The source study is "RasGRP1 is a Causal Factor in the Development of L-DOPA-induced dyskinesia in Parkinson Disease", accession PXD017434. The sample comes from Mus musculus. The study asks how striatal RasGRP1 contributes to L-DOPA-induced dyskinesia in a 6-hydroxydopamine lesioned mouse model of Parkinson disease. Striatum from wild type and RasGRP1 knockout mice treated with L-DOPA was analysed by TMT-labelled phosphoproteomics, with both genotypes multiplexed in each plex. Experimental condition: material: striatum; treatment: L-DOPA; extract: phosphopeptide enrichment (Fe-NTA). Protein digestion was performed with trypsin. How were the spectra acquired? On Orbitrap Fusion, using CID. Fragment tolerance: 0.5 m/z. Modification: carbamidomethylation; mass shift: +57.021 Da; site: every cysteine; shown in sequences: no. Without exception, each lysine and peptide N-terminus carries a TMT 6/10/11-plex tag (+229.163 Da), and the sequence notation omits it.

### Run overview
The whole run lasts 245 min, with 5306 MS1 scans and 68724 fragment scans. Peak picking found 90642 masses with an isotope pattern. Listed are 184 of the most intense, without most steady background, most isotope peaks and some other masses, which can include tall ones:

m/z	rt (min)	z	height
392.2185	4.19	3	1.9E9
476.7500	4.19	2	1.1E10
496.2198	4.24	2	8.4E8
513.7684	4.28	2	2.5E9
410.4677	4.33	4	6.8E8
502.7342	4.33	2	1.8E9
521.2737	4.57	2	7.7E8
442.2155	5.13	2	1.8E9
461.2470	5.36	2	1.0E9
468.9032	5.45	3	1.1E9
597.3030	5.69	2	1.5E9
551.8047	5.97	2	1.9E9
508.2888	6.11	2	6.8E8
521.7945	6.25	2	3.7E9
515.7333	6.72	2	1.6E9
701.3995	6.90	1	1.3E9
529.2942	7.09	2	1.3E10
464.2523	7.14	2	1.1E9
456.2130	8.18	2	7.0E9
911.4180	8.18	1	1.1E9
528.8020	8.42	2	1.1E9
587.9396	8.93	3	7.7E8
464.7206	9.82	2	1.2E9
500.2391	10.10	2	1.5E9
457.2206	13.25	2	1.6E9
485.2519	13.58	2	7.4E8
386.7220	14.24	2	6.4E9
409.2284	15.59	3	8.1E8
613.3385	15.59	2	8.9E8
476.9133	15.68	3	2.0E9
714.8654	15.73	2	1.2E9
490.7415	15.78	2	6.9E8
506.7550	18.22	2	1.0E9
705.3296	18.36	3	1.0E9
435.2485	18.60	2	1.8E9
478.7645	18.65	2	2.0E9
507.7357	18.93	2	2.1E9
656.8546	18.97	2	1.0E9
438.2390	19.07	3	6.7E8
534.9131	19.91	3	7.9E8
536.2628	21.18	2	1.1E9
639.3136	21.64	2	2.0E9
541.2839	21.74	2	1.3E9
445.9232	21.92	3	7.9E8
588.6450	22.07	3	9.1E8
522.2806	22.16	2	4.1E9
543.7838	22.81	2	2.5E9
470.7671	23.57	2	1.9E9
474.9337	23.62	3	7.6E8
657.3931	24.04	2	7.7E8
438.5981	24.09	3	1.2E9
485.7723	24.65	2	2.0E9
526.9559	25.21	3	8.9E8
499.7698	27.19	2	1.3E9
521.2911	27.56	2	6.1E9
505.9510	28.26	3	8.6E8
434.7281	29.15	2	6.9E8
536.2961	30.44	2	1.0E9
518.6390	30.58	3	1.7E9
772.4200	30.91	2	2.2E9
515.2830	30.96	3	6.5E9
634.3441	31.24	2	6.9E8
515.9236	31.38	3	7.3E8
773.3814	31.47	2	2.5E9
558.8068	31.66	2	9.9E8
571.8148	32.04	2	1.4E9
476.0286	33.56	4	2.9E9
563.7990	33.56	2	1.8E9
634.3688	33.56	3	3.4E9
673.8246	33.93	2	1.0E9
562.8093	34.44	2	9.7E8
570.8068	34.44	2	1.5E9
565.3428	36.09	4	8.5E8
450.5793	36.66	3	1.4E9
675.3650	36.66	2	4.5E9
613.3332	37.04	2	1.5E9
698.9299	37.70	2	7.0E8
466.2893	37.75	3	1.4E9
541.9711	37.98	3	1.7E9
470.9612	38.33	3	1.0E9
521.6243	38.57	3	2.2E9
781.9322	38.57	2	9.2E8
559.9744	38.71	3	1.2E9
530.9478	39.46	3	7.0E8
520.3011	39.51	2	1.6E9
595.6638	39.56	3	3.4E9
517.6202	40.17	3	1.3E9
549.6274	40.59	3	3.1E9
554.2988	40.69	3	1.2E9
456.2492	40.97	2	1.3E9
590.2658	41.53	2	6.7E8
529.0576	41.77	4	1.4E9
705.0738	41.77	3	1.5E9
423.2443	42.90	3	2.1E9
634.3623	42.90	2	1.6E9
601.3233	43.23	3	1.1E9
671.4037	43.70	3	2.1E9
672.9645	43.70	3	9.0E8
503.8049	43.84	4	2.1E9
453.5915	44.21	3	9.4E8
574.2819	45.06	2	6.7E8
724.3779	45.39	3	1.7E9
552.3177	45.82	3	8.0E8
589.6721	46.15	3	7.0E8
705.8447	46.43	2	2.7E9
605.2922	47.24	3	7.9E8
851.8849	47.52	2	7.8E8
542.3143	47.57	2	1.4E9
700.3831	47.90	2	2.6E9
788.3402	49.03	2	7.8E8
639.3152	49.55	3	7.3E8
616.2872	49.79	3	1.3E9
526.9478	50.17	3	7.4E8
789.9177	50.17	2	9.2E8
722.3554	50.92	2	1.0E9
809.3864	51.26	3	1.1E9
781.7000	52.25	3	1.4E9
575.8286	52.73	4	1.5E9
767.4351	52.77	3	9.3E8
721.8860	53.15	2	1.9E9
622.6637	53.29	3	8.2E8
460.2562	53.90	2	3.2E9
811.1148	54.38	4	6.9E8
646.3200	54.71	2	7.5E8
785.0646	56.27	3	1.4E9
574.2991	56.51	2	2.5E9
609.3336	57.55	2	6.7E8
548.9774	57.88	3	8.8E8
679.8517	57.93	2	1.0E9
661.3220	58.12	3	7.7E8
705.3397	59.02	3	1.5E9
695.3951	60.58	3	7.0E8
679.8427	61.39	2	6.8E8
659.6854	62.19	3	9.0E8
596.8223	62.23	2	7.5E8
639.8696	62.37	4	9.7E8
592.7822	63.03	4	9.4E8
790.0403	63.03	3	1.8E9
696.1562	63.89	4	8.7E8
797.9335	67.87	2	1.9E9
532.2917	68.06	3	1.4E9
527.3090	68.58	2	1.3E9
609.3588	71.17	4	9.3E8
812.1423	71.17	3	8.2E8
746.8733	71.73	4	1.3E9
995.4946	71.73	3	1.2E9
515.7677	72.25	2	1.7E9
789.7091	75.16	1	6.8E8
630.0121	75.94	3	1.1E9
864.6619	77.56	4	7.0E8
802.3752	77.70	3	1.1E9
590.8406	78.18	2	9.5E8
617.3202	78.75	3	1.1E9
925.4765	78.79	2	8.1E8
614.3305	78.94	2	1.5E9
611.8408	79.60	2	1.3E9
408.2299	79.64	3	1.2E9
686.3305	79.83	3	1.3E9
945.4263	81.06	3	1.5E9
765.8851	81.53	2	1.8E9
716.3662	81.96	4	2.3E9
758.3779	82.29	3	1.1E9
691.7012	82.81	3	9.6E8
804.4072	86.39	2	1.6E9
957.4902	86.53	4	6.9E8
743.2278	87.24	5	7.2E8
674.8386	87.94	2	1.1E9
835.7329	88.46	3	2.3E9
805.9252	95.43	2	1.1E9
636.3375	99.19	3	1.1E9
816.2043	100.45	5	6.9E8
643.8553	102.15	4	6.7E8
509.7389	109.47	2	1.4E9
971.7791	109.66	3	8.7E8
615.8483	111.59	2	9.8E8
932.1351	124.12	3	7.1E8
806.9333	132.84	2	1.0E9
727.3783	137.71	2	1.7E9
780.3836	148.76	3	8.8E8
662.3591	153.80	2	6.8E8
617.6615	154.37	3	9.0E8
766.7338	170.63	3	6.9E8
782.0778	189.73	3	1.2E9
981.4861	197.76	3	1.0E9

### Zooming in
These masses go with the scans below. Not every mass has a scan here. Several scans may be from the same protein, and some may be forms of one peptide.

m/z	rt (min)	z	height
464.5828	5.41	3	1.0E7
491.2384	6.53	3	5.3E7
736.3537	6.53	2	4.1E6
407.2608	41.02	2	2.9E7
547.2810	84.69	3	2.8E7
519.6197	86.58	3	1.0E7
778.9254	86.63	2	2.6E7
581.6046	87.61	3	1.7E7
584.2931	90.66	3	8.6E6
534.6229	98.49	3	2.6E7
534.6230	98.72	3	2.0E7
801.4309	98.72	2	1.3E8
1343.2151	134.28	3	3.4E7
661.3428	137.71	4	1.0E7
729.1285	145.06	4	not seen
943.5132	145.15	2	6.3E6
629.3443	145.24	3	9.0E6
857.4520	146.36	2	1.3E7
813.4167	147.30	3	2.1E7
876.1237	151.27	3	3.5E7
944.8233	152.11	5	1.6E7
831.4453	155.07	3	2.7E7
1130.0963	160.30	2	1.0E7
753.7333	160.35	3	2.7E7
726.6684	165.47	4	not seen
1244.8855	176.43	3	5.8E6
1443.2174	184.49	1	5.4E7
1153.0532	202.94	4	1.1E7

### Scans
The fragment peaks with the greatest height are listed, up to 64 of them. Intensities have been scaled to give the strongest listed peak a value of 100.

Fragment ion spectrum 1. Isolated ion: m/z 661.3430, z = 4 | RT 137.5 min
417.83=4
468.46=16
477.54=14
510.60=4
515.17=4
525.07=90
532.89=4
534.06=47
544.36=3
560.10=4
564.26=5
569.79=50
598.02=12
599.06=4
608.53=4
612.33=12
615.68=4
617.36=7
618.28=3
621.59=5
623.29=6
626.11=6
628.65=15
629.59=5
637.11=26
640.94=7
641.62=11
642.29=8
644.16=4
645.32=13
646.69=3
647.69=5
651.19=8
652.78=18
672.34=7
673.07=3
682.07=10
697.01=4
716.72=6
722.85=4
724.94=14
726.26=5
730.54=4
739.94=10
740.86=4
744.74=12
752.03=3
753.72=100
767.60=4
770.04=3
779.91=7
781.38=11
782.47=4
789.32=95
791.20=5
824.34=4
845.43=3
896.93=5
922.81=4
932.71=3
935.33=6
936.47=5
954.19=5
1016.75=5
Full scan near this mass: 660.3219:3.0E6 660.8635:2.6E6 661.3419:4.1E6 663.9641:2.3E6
Interpreted peaks:
- 515.17: y4
- 612.33: y5 +P
- 724.94: y10^2
- 753.72: y11^2 +G
- 845.43: y13^2 +LA
- 781.38: b5
- 598.02: b10^2
- 641.62: b11^2 +S
- 534.06: y7^2 or b8^2
- 739.94: b13-98^2 or y12-98^2
- 789.32: y12^2 or b13^2
- 637.11: precursor-98^4
- 782.47: b5+i
Best candidate: TGMYVATLAGSQS[Phospho]PKPLM[Oxidation]VH
Confidence: 95%

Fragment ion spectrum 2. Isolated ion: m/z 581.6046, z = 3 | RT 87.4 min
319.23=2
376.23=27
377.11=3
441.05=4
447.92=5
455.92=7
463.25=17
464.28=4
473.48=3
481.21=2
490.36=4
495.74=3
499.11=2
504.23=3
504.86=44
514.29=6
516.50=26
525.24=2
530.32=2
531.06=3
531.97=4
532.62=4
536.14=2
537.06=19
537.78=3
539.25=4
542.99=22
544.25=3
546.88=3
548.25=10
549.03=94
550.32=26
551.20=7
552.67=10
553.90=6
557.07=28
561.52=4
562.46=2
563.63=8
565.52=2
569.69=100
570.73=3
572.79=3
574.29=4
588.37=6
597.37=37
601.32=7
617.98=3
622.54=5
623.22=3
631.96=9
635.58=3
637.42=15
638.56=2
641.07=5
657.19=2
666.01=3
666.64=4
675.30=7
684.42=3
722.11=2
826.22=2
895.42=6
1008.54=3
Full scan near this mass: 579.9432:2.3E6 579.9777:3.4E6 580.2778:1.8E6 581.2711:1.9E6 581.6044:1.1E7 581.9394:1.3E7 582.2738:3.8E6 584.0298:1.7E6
Interpreted peaks:
- 376.23: y1 +K
- 463.25: y2 +S
- 550.32: y3 +S
- 637.42: y4 +S
- 516.50: y7^2 +NS[Phospho]L
- 597.37: b8^2
- 895.42: b6-98
- 1008.54: b7-98
- 504.86: b7-98^2
- 548.25: b8-98^2
- 631.96: b9-18^2
- 549.03: precursor-98^3
- 377.11: y1+i
- 464.28: y2+i
- 551.20: y3+i
- 638.56: y4+i
Best candidate: TVS[Phospho]DNS[Phospho]LSSSK
Confidence: 55%
Alternative assignments: T[Phospho]VSDNS[Phospho]LSSSK (prob. 30%); T[Phospho]VS[Phospho]DNSLSSSK (prob. 10%)
The fragments leave the site open.

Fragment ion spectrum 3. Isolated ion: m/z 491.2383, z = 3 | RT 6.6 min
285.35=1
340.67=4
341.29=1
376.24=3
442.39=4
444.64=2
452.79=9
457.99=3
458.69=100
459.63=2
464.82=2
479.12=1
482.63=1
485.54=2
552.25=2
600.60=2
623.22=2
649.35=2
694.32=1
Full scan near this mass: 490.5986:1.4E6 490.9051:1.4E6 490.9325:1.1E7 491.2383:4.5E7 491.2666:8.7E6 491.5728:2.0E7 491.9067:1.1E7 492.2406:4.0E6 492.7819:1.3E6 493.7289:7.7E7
Interpreted peaks:
- 552.25: b3 +GQH
- 340.67: b4^2 +Q
- 376.24: b5^2 +A
- 444.64: b6^2 +H
- 649.35: b9^2 +S[Phospho]LE
- 694.32: y6-98
- 458.69: precursor-98^3
- 485.54: precursor-18^3
Best candidate: GQHQAHS[Phospho]LER
Confidence: 99%

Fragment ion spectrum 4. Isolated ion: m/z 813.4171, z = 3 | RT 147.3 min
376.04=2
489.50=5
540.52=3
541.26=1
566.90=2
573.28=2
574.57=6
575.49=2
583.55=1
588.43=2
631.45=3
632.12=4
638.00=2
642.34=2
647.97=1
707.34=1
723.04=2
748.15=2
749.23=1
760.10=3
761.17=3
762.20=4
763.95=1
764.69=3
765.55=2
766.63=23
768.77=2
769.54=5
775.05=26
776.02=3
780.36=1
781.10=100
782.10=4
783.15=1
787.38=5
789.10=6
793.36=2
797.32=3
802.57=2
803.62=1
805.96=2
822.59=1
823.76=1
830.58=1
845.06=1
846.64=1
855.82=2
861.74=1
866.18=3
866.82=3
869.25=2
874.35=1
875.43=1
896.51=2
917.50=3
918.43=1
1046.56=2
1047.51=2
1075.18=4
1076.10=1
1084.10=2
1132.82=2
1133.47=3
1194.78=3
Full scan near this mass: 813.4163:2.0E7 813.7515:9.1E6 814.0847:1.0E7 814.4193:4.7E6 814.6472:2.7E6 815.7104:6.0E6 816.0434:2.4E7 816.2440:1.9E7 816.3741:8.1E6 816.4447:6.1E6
Interpreted peaks:
- 631.45: y5
- 917.50: y8 +NTA
- 489.50: b5^2
- 1075.18: b15^2
- 574.57: b7-98^2
- 769.54: b10-98^2
- 781.10: precursor-98^3
- 918.43: y8+i
Best candidate: KYGGITS[Phospho]FENTAIEVDR
Confidence: 75%
Alternative assignments: KYGGIT[Phospho]SFENTAIEVDR (prob. 25%)
The fragments leave the site open.

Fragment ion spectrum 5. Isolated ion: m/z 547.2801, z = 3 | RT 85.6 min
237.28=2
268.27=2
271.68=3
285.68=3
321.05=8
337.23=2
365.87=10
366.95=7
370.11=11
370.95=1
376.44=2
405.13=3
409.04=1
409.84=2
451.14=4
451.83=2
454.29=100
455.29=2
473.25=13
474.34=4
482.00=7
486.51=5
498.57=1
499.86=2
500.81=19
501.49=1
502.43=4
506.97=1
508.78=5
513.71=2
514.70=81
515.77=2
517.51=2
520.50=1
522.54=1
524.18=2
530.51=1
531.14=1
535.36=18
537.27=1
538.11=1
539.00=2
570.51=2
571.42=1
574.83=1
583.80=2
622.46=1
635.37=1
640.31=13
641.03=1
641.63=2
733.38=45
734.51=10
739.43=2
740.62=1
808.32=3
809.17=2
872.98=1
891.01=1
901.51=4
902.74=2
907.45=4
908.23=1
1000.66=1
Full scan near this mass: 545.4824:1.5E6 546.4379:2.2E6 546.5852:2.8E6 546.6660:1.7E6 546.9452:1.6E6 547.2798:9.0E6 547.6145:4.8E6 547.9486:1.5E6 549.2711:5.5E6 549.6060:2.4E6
Interpreted peaks:
- 473.25: y2 +PK
- 640.31: y3 +S[Phospho]
- 907.45: y6 +PAV
- 454.29: y6^2
- 733.38: b5
- 901.51: b7 +PA
- 451.14: b7^2
- 500.81: b8^2 +V
- 271.68: y3-98^2
- 635.37: b5-98
- 535.36: b9-98^2
- 370.11: y4^2 or a2
- 514.70: precursor-98^3
- 474.34: y2+i
- 734.51: b5+i
Best candidate: APS[Phospho]PAPAVS[Phospho]PK
Confidence: 99%

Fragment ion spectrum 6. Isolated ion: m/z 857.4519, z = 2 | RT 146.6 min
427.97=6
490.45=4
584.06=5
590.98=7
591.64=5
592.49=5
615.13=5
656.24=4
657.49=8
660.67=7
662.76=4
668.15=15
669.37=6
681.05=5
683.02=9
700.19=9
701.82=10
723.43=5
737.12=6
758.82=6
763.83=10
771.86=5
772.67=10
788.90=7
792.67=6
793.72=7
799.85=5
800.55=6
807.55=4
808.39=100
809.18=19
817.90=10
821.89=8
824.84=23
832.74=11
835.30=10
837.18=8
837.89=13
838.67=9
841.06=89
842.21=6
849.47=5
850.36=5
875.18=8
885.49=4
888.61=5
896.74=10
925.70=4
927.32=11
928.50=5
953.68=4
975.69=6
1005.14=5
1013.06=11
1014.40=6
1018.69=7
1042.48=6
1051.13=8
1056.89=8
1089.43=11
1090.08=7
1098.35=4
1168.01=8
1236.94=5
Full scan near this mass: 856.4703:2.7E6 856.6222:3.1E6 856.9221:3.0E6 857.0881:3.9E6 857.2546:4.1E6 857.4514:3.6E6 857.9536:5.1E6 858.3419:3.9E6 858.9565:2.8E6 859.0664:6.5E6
Interpreted peaks:
- 700.19: y4
- 1042.48: y7 +DNI
- 1014.40: b7
- 808.39: precursor-98^2
Best candidate: FGS[Phospho]ADNIPNLK
Confidence: 50%

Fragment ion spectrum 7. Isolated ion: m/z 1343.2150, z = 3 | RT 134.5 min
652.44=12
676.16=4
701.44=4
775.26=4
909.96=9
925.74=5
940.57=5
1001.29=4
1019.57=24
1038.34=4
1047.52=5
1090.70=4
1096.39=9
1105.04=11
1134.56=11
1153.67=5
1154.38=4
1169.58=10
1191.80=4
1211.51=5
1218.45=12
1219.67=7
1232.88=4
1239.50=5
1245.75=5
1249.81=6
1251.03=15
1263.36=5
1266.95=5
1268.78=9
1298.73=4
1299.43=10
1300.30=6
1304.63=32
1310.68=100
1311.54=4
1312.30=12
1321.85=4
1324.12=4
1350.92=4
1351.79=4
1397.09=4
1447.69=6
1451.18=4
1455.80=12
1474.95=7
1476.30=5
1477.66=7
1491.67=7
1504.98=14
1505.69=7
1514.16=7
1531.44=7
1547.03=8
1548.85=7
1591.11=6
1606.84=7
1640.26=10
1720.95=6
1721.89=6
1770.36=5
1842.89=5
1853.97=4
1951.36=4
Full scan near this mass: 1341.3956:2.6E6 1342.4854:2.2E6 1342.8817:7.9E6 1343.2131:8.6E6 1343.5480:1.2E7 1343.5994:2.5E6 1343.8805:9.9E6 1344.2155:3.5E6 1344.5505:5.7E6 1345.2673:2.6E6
Interpreted peaks: none made
Best candidate: unknown

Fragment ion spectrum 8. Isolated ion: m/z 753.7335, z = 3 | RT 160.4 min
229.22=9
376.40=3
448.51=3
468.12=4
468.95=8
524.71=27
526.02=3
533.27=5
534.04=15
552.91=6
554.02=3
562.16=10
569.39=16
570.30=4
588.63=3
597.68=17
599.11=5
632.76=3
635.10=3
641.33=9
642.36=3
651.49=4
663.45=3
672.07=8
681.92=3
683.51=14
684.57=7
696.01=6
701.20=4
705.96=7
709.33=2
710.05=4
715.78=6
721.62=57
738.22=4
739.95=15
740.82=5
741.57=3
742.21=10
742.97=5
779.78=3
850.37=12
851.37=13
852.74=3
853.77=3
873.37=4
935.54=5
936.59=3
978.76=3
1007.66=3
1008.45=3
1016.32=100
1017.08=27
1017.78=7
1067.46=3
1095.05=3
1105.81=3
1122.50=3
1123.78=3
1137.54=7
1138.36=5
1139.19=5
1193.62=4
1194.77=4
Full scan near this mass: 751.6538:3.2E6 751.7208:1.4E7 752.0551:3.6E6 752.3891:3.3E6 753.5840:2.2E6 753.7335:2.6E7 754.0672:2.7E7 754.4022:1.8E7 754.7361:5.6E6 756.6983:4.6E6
Against scan 1, the neutral mass is about 383.16 Da lighter. The peaks in common include that scan's b11^2. Moved by the same mass, divided by the ion's charge: scan 1's y5 to 229.22 (y2 here), y11^2 to 562.16 (y8^2 here).
Interpreted peaks:
- 229.22: y2 +PL
- 683.51: y4 +PK
- 850.37: y5 +S[Phospho]
- 1122.50: y8 +GSQ
- 562.16: y8^2
- 1193.62: y9 +A
- 534.04: b8^2
- 1137.54: b9 +A
- 641.33: b11^2 +GS
- 1016.32: b15^2
- 935.54: b7-18
- 524.71: b8-18^2
- 569.39: b9^2 or y3-17
- 597.68: y9^2 or b10^2
- 739.95: y12^2 or b13-98^2
- 684.57: y4+i
- 1138.36: b9+i
Best candidate: TGMYVATLAGSQS[Phospho]PKPL
Confidence: 98%

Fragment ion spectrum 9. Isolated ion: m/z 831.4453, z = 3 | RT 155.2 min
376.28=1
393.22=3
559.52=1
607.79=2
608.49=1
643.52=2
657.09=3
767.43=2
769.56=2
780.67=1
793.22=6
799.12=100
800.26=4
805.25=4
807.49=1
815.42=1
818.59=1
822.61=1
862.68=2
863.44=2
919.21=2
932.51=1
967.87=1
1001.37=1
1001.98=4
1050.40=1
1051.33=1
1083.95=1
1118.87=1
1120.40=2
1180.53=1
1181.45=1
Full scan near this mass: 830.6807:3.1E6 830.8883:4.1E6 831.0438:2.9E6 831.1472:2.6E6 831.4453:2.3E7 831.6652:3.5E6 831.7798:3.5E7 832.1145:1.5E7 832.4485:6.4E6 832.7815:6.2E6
Interpreted peaks:
- 767.43: y4
- 393.22: b1 +Y
- 799.12: precursor-98^3
Best candidate: YPS[Phospho]LGQKPGGSDFLMK
Confidence: 99%

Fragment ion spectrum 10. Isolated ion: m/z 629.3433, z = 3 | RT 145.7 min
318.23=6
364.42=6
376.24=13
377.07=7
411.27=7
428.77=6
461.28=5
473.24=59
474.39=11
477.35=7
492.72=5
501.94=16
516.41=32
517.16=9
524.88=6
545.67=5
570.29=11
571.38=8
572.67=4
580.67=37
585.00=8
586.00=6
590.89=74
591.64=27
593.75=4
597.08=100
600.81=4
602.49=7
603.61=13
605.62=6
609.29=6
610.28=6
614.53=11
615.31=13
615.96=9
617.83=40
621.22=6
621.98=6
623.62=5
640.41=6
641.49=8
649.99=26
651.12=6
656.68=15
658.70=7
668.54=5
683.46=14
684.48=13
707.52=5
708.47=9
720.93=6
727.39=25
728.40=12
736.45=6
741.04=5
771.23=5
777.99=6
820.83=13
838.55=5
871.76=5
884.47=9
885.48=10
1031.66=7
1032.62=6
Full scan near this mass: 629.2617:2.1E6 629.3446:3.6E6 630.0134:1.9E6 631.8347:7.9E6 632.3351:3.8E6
Interpreted peaks:
- 376.24: y1 +K
- 473.24: y2 +P
- 640.41: y3 +S[Phospho]
- 727.39: y4 +S
- 501.94: y6^2 +FQ
- 602.49: y8^2 +SN
- 708.47: y10^2 +VI
- 570.29: b4
- 683.46: b5 +I
- 884.47: b7 +SN
- 1031.66: b8 +F
- 516.41: b8^2
- 580.67: b9^2 +Q
- 649.99: y9-18^2
- 597.08: precursor-98^3
- 474.39: y2+i
- 728.40: y4+i
Best candidate: ALGVISNFQSS[Phospho]PK
Confidence: 98%

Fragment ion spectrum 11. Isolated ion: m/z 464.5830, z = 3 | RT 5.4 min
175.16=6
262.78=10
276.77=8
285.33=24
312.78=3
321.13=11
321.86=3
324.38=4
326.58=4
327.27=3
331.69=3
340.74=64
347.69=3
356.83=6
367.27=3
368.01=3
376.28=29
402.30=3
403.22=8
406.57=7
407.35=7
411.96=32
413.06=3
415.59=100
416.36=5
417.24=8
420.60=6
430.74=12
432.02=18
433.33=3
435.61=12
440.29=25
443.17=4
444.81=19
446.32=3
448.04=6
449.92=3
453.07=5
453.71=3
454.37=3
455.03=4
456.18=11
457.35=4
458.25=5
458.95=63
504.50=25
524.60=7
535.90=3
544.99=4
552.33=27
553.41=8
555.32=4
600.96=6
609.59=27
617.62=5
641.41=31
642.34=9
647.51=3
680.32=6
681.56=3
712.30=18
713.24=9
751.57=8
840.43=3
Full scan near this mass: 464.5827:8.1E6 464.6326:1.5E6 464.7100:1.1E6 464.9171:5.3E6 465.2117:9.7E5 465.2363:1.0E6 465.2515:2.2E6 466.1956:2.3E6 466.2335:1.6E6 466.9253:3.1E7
Relative to scan 3, the neutral mass is about 79.97 Da lighter. Shared peaks include scan 3's b3, b4^2, b5^2 and b6^2. Moved by the same mass, divided by the ion's charge: that scan's b9^2 to 609.59.
Interpreted peaks:
- 175.16: y1 +R
- 417.24: y3 +LE
- 504.50: y4 +S
- 641.41: y5 +H
- 712.30: y6 +A
- 356.83: y6^2
- 840.43: y7 +Q
- 415.59: b2 +GQ
- 552.33: b3 +H
- 680.32: b4 +Q
- 340.74: b4^2
- 751.57: b5 +A
- 376.28: b5^2
- 444.81: b6^2 +H
- 609.59: b9^2 +SLE
- 411.96: y7-18^2
- 458.95: precursor-18^3
- 642.34: y5+i
- 713.24: y6+i
Best candidate: GQHQAHSLER
Confidence: 99%

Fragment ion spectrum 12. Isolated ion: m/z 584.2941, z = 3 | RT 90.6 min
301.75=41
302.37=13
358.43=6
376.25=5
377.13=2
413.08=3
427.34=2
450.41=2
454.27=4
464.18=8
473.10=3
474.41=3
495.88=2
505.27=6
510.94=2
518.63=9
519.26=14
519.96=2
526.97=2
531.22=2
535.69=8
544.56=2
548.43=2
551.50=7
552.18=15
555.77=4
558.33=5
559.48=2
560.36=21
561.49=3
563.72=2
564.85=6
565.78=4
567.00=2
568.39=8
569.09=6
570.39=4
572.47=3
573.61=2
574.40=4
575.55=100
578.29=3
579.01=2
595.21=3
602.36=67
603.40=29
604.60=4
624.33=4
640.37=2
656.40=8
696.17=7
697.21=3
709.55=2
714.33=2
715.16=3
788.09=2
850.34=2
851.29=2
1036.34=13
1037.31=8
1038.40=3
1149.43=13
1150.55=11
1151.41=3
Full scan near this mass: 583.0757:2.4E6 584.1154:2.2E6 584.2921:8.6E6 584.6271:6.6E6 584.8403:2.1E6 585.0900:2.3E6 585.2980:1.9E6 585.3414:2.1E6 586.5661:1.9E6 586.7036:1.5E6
Interpreted peaks:
- 376.25: y1 +K
- 505.27: y2 +E
- 602.36: y3 +P
- 301.75: y3^2
- 696.17: b4
- 850.34: b6 +PG
- 454.27: b7^2 +G
- 1036.34: b8 +E
- 518.63: b8^2
- 1149.43: b9 +L
- 575.55: b9^2
- 377.13: y1+i
- 603.40: y3+i
- 697.21: b4+i
- 1037.31: b8+i
- 1150.55: b9+i
Best candidate: S[Phospho]PSDPGGELPEK
Confidence: 65%
Alternative assignments: SPS[Phospho]DPGGELPEK (prob. 35%)
The fragments leave the site open.

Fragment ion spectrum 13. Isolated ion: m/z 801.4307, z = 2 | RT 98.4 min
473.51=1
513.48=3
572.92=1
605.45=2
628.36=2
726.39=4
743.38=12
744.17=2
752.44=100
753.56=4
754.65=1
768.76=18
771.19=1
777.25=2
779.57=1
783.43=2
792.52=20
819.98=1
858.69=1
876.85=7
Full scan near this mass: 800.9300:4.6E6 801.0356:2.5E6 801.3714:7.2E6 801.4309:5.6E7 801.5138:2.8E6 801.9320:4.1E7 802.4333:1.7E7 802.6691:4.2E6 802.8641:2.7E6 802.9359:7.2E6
Interpreted peaks:
- 605.45: y4
- 726.39: b4
- 783.43: b5 +G
- 513.48: b3-98
- 628.36: b4-98
- 752.44: precursor-98^2
- 792.52: precursor-18^2
Best candidate: TIS[Phospho]DGTISAAK
Confidence: 60%
Alternative assignments: T[Phospho]ISDGTISAAK (prob. 30%)
The fragments leave the site open.

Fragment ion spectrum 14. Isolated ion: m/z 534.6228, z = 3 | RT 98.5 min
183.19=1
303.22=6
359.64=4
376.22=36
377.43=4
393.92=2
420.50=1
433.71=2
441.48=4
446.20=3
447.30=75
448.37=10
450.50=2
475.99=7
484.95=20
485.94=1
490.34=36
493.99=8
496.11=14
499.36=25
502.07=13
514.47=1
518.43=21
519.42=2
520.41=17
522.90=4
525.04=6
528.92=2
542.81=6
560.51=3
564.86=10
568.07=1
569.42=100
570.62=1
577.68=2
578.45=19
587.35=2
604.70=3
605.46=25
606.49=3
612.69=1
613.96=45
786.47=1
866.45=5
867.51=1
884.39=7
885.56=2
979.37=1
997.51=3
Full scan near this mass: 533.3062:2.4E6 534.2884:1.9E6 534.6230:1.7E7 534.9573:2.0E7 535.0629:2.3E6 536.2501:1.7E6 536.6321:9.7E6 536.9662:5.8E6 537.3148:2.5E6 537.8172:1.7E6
Interpreted peaks:
- 376.22: y1 +K
- 447.30: y2 +A
- 518.43: y3 +A
- 605.46: y4 +S
- 359.64: y5^2 +I
- 496.11: y8^2 +DGT
- 884.39: b6
- 997.51: b7 +I
- 499.36: b7^2
- 542.81: b8^2 +S
- 578.45: b9^2 +A
- 613.96: b10^2 +A
- 786.47: b6-98
- 866.45: b6-18
- 450.50: b7-98^2
- 490.34: b7-18^2
- 493.99: b8-98^2
- 569.42: b9-18^2
- 564.86: b10-98^2
- 604.70: b10-18^2
- 502.07: precursor-98^3
- 448.37: y2+i
- 519.42: y3+i
- 606.49: y4+i
- 867.51: b6-18+i
- 885.56: b6+i
Best candidate: TIS[Phospho]DGTISAAK
Confidence: 60%
Alternative assignments: T[Phospho]ISDGTISAAK (prob. 40%)
The fragments leave the site open.

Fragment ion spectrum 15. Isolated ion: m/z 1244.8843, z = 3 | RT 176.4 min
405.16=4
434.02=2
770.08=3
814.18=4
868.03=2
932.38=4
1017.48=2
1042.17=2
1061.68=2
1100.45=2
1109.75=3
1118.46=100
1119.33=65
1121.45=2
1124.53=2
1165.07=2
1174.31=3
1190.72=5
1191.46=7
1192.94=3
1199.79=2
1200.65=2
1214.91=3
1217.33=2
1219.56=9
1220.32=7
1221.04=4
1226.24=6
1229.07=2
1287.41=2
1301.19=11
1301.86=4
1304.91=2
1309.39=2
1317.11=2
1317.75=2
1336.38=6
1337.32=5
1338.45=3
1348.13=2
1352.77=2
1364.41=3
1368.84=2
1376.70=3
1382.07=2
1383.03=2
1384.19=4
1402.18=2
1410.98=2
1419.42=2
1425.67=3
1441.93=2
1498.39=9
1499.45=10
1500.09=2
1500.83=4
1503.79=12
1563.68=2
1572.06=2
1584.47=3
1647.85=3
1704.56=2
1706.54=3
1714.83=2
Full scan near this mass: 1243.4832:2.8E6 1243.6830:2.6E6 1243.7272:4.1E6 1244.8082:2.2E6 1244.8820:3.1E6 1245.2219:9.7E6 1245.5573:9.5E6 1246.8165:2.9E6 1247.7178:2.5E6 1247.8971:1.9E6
Interpreted peaks: none made
Best candidate: unassigned

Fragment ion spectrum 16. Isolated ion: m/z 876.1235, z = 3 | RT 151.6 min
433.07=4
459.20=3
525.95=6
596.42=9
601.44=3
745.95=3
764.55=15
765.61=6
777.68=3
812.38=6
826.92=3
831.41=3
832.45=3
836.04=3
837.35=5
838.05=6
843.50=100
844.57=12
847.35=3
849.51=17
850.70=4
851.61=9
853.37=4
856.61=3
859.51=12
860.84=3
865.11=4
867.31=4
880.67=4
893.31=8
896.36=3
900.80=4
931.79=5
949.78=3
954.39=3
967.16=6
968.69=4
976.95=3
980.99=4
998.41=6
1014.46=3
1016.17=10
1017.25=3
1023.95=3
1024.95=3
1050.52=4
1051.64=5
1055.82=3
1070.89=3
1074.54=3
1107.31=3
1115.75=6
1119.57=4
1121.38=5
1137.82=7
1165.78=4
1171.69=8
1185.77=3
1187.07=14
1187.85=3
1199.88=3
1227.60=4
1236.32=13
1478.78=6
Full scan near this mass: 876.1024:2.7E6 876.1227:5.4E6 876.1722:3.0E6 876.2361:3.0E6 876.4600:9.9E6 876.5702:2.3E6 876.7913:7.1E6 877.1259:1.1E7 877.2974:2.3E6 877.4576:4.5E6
Interpreted peaks:
- 596.42: y5
- 1050.52: y7 +PK
- 1016.17: b15^2
- 1236.32: b19^2
- 1478.78: b13-98
- 967.16: b15-98^2
- 1187.07: b19-98^2 or b18^2
- 843.50: precursor-98^3
Best candidate: TGMYVATLAGSQS[Phospho]PKPLMVH
Confidence: 30%
Alternative assignments: TGMYVATLAGS[Phospho]QSPKPLMVH (prob. 5%)
The fragments leave the site open.

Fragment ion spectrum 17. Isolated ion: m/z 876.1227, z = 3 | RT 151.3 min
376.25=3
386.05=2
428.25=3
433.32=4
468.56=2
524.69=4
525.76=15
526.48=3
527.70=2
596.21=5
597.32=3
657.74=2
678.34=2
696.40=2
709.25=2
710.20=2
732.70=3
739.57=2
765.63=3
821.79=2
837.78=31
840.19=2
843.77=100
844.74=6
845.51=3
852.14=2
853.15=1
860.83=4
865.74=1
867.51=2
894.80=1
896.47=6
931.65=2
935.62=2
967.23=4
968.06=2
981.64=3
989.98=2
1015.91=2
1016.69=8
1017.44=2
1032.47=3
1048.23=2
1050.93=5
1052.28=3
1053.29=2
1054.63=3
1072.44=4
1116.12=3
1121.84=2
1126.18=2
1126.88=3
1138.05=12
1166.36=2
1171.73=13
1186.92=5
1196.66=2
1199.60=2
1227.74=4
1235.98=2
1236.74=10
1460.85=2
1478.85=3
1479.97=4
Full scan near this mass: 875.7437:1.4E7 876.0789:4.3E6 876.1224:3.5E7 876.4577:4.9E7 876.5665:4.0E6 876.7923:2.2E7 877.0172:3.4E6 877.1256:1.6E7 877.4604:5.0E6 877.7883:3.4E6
Interpreted peaks:
- 1050.93: y7
- 1186.92: b18^2
- 1478.85: b13-98
- 967.23: b15-98^2
- 1072.44: b17-98^2
- 837.78: y13^2 or b14^2
- 1138.05: b18-98^2 or b9
- 843.77: precursor-98^3
Best candidate: TGMYVATLAGSQS[Phospho]PKPLMVH
Confidence: 35%
Alternative assignments: TGMYVAT[Phospho]LAGSQSPKPLMVH (prob. 20%)
The fragments leave the site open.

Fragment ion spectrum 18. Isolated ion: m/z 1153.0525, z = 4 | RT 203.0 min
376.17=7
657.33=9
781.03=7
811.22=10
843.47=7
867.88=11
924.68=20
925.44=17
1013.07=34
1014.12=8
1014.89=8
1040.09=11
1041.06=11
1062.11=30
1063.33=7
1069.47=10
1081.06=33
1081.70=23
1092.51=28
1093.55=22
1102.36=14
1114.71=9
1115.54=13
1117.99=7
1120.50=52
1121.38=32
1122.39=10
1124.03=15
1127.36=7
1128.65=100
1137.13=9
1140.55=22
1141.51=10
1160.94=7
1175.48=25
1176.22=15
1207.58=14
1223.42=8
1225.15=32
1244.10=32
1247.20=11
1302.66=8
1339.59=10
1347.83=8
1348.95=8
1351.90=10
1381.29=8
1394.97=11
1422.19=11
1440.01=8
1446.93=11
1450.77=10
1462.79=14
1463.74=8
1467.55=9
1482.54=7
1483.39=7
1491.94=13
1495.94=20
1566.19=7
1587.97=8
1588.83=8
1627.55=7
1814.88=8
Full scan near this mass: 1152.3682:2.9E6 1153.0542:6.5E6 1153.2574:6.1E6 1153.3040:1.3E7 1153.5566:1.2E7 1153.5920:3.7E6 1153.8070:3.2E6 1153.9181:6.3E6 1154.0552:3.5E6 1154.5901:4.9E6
Interpreted peaks: none made
Best candidate: no reliable match

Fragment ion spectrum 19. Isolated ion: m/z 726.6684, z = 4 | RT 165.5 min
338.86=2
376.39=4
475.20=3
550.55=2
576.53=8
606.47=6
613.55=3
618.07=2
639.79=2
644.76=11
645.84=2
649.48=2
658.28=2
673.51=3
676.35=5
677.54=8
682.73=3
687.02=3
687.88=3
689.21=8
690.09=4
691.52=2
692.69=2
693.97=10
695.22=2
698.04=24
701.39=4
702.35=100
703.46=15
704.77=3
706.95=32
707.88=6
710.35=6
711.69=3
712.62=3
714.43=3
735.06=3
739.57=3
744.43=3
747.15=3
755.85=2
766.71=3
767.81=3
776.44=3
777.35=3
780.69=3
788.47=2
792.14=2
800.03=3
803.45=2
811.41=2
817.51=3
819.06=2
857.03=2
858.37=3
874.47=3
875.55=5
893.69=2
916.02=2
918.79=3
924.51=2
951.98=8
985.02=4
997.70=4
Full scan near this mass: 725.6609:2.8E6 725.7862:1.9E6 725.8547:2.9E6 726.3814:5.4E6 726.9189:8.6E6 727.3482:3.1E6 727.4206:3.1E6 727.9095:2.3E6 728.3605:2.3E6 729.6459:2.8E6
Interpreted peaks:
- 576.53: y3 +TVK
- 689.21: y4 +I
- 817.51: y5 +Q
- 698.04: y16^3
- 677.54: b15^3
- 644.76: b15-98^3
- 702.35: precursor-98^4
- 690.09: y4+i
Best candidate: TIVIRPPFLRPEVS[Phospho]DGQITVK
Confidence: 55%
Alternative assignments: T[Phospho]IVIRPPFLRPEVSDGQITVK (prob. 40%)
The fragments leave the site open.

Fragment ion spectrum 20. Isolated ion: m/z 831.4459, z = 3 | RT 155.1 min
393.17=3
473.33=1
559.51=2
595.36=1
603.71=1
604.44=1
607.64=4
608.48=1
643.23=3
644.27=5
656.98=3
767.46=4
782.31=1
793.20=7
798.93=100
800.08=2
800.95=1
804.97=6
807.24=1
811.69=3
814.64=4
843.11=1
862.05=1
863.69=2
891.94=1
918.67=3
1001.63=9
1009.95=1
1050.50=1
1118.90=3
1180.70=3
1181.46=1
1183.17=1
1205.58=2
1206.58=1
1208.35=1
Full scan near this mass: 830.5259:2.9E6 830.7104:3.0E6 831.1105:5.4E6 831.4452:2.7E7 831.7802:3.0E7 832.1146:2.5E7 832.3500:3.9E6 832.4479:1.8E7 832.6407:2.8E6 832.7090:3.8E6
Interpreted peaks:
- 767.46: y4
- 1180.70: y9
- 918.67: y13^2
- 393.17: b1 +Y
- 1001.63: y15-98^2
- 814.64: b12-98^2
- 798.93: precursor-98^3
Best candidate: YPS[Phospho]LGQKPGGSDFLMK
Confidence: 90%

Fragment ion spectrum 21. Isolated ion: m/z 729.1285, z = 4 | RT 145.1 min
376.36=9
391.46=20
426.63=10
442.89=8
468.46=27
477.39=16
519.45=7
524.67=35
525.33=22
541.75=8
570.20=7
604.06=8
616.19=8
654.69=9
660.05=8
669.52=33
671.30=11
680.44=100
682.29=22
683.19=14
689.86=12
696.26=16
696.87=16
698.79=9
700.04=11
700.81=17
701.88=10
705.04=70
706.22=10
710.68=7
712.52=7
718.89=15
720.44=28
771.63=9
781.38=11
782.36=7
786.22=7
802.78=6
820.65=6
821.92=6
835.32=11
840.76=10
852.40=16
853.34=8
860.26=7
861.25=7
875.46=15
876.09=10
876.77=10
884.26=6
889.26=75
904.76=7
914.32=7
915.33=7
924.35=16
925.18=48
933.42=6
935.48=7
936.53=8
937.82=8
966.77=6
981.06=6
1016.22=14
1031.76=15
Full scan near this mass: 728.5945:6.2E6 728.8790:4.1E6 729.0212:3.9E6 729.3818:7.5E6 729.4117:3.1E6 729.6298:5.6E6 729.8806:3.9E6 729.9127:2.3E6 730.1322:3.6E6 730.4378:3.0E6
Against scan 1, this peptide measures about 271.14 Da heavier. Recurring here: that scan's b5. Moved by the same mass, divided by the ion's charge: scan 1's y4 to 786.22 (y6 here), y11^2 to 889.26 (y13^2 here), y13^2 to 981.06 (y15^2 here).
Interpreted peaks:
- 786.22: y6
- 669.52: y9^2 +PKP
- 889.26: y13^2
- 924.35: y14^2 +A
- 981.06: y15^2 +L
- 1031.76: y16^2 +T
- 682.29: b4
- 781.38: b5 +V
- 852.40: b6 +A
- 1016.22: b15^2
- 875.46: y14-98^2
- 935.48: b7-18
- 705.04: precursor-98^4
- 782.36: b5+i
- 853.34: b6+i
Best candidate: TGMYVATLAGSQS[Phospho]PKPLMVHMR
Confidence: 70%
Alternative assignments: TGMYVATLAGS[Phospho]QSPKPLMVHMR (prob. 30%)
The fragments leave the site open.

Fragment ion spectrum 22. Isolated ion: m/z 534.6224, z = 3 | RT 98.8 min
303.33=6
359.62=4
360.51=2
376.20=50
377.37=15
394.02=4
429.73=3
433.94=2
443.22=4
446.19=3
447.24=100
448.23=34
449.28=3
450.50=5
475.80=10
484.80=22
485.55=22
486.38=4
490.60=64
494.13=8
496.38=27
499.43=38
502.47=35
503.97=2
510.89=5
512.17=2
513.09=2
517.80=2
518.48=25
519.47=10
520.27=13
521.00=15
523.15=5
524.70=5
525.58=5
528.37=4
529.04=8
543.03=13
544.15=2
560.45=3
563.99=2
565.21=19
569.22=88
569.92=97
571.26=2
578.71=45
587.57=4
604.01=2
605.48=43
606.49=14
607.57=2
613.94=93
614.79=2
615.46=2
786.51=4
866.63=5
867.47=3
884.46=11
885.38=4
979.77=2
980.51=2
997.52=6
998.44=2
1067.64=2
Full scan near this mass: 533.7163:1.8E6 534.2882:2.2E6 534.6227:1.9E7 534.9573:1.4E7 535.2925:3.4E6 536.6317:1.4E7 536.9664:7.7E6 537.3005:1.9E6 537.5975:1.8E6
Interpreted peaks:
- 376.20: y1 +K
- 447.24: y2 +A
- 518.48: y3 +A
- 605.48: y4 +S
- 303.33: y4^2
- 884.46: b6
- 997.52: b7 +I
- 499.43: b7^2
- 543.03: b8^2 +S
- 578.71: b9^2 +A
- 613.94: b10^2 +A
- 786.51: b6-98
- 394.02: b6-98^2
- 450.50: b7-98^2
- 490.60: b7-18^2
- 565.21: b10-98^2
- 496.38: y8^2 or a2
- 377.37: y1+i
- 448.23: y2+i
- 519.47: y3+i
- 606.49: y4+i
- 885.38: b6+i
- 998.44: b7+i
Best candidate: T[Phospho]ISDGTISAAK
Confidence: 55%
Alternative assignments: TIS[Phospho]DGTISAAK (prob. 40%)
The fragments leave the site open.

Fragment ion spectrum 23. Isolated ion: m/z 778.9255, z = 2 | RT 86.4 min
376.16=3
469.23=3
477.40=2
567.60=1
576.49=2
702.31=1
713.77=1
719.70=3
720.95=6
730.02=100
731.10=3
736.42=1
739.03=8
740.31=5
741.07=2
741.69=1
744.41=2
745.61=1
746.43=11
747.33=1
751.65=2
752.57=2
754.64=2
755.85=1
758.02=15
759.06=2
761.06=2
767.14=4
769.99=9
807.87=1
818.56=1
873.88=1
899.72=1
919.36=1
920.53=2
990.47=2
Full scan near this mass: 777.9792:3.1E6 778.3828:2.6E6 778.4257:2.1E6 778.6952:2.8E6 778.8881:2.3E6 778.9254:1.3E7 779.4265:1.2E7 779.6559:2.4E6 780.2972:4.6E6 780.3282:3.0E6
Interpreted peaks:
- 376.16: y1 +K
- 739.03: b5
- 469.23: b3-98
- 740.31: b6-98
- 730.02: precursor-98^2
- 769.99: precursor-18^2
Best candidate: GLS[Phospho]ATVTGGQK
Confidence: 98%

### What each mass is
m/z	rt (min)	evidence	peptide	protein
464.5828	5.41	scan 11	GQHQAHSLER	Plp1
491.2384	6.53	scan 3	GQHQAHS[Phospho]LER	Plp1
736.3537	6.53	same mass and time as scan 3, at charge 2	GQHQAHS[Phospho]LER	Plp1
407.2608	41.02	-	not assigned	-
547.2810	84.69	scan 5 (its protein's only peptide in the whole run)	APS[Phospho]PAPAVS[Phospho]PK	Scaf1 (rests on one peptide)
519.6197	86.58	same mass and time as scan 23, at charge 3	GLS[Phospho]ATVTGGQK	Plp1
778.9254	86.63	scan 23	GLS[Phospho]ATVTGGQK	Plp1
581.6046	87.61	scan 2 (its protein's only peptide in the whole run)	TVS[Phospho]DNS[Phospho]LSSSK (site uncertain)	Fnbp1 (rests on one peptide)
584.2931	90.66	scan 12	S[Phospho]PSDPGGELPEK (site uncertain)	Camsap1
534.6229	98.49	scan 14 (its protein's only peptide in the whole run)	TIS[Phospho]DGTISAAK (site uncertain)	Fnbp1l (rests on one peptide)
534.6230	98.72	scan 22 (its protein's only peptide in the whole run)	T[Phospho]ISDGTISAAK (site uncertain)	Fnbp1l (rests on one peptide)
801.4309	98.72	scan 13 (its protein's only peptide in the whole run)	TIS[Phospho]DGTISAAK (site uncertain)	Fnbp1l (rests on one peptide)
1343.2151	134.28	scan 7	not assigned	-
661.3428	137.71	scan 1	TGMYVATLAGSQS[Phospho]PKPLM[Oxidation]VH	Slc6a7
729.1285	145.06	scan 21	TGMYVATLAGSQS[Phospho]PKPLMVHMR (site uncertain)	Slc6a7
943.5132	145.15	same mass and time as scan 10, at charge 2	ALGVISNFQSS[Phospho]PK	Tmcc1
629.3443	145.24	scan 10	ALGVISNFQSS[Phospho]PK	Tmcc1
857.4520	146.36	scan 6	FGS[Phospho]ADNIPNLK (only a guess)	Tmcc1, if the peptide is right
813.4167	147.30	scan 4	KYGGITS[Phospho]FENTAIEVDR (site uncertain)	Slc6a7
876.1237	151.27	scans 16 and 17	TGMYVATLAGSQS[Phospho]PKPLMVH (only a guess)	Slc6a7, if the peptide is right
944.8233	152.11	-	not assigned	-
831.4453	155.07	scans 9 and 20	YPS[Phospho]LGQKPGGSDFLMK	Ensa
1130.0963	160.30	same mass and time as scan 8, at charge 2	TGMYVATLAGSQS[Phospho]PKPL	Slc6a7
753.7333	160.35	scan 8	TGMYVATLAGSQS[Phospho]PKPL	Slc6a7
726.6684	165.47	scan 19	TIVIRPPFLRPEVS[Phospho]DGQITVK (site uncertain)	Zdhhc5
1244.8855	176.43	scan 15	not assigned	-
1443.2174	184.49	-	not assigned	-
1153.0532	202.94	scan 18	not assigned	-

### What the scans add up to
- Scans 1, 4, 8 and 21: 4 peptides of Sodium-dependent proline transporter (Slc6a7, Q6PGE7). These scans cover residues 588-626 of its 637 residues. Scans 16 and 17 may belong here too.
- Scans 3, 11 and 23: 2 peptides of Myelin proteolipid protein (Plp1, P60202). These scans cover residues 112-122 and 128-137 of its 277 residues.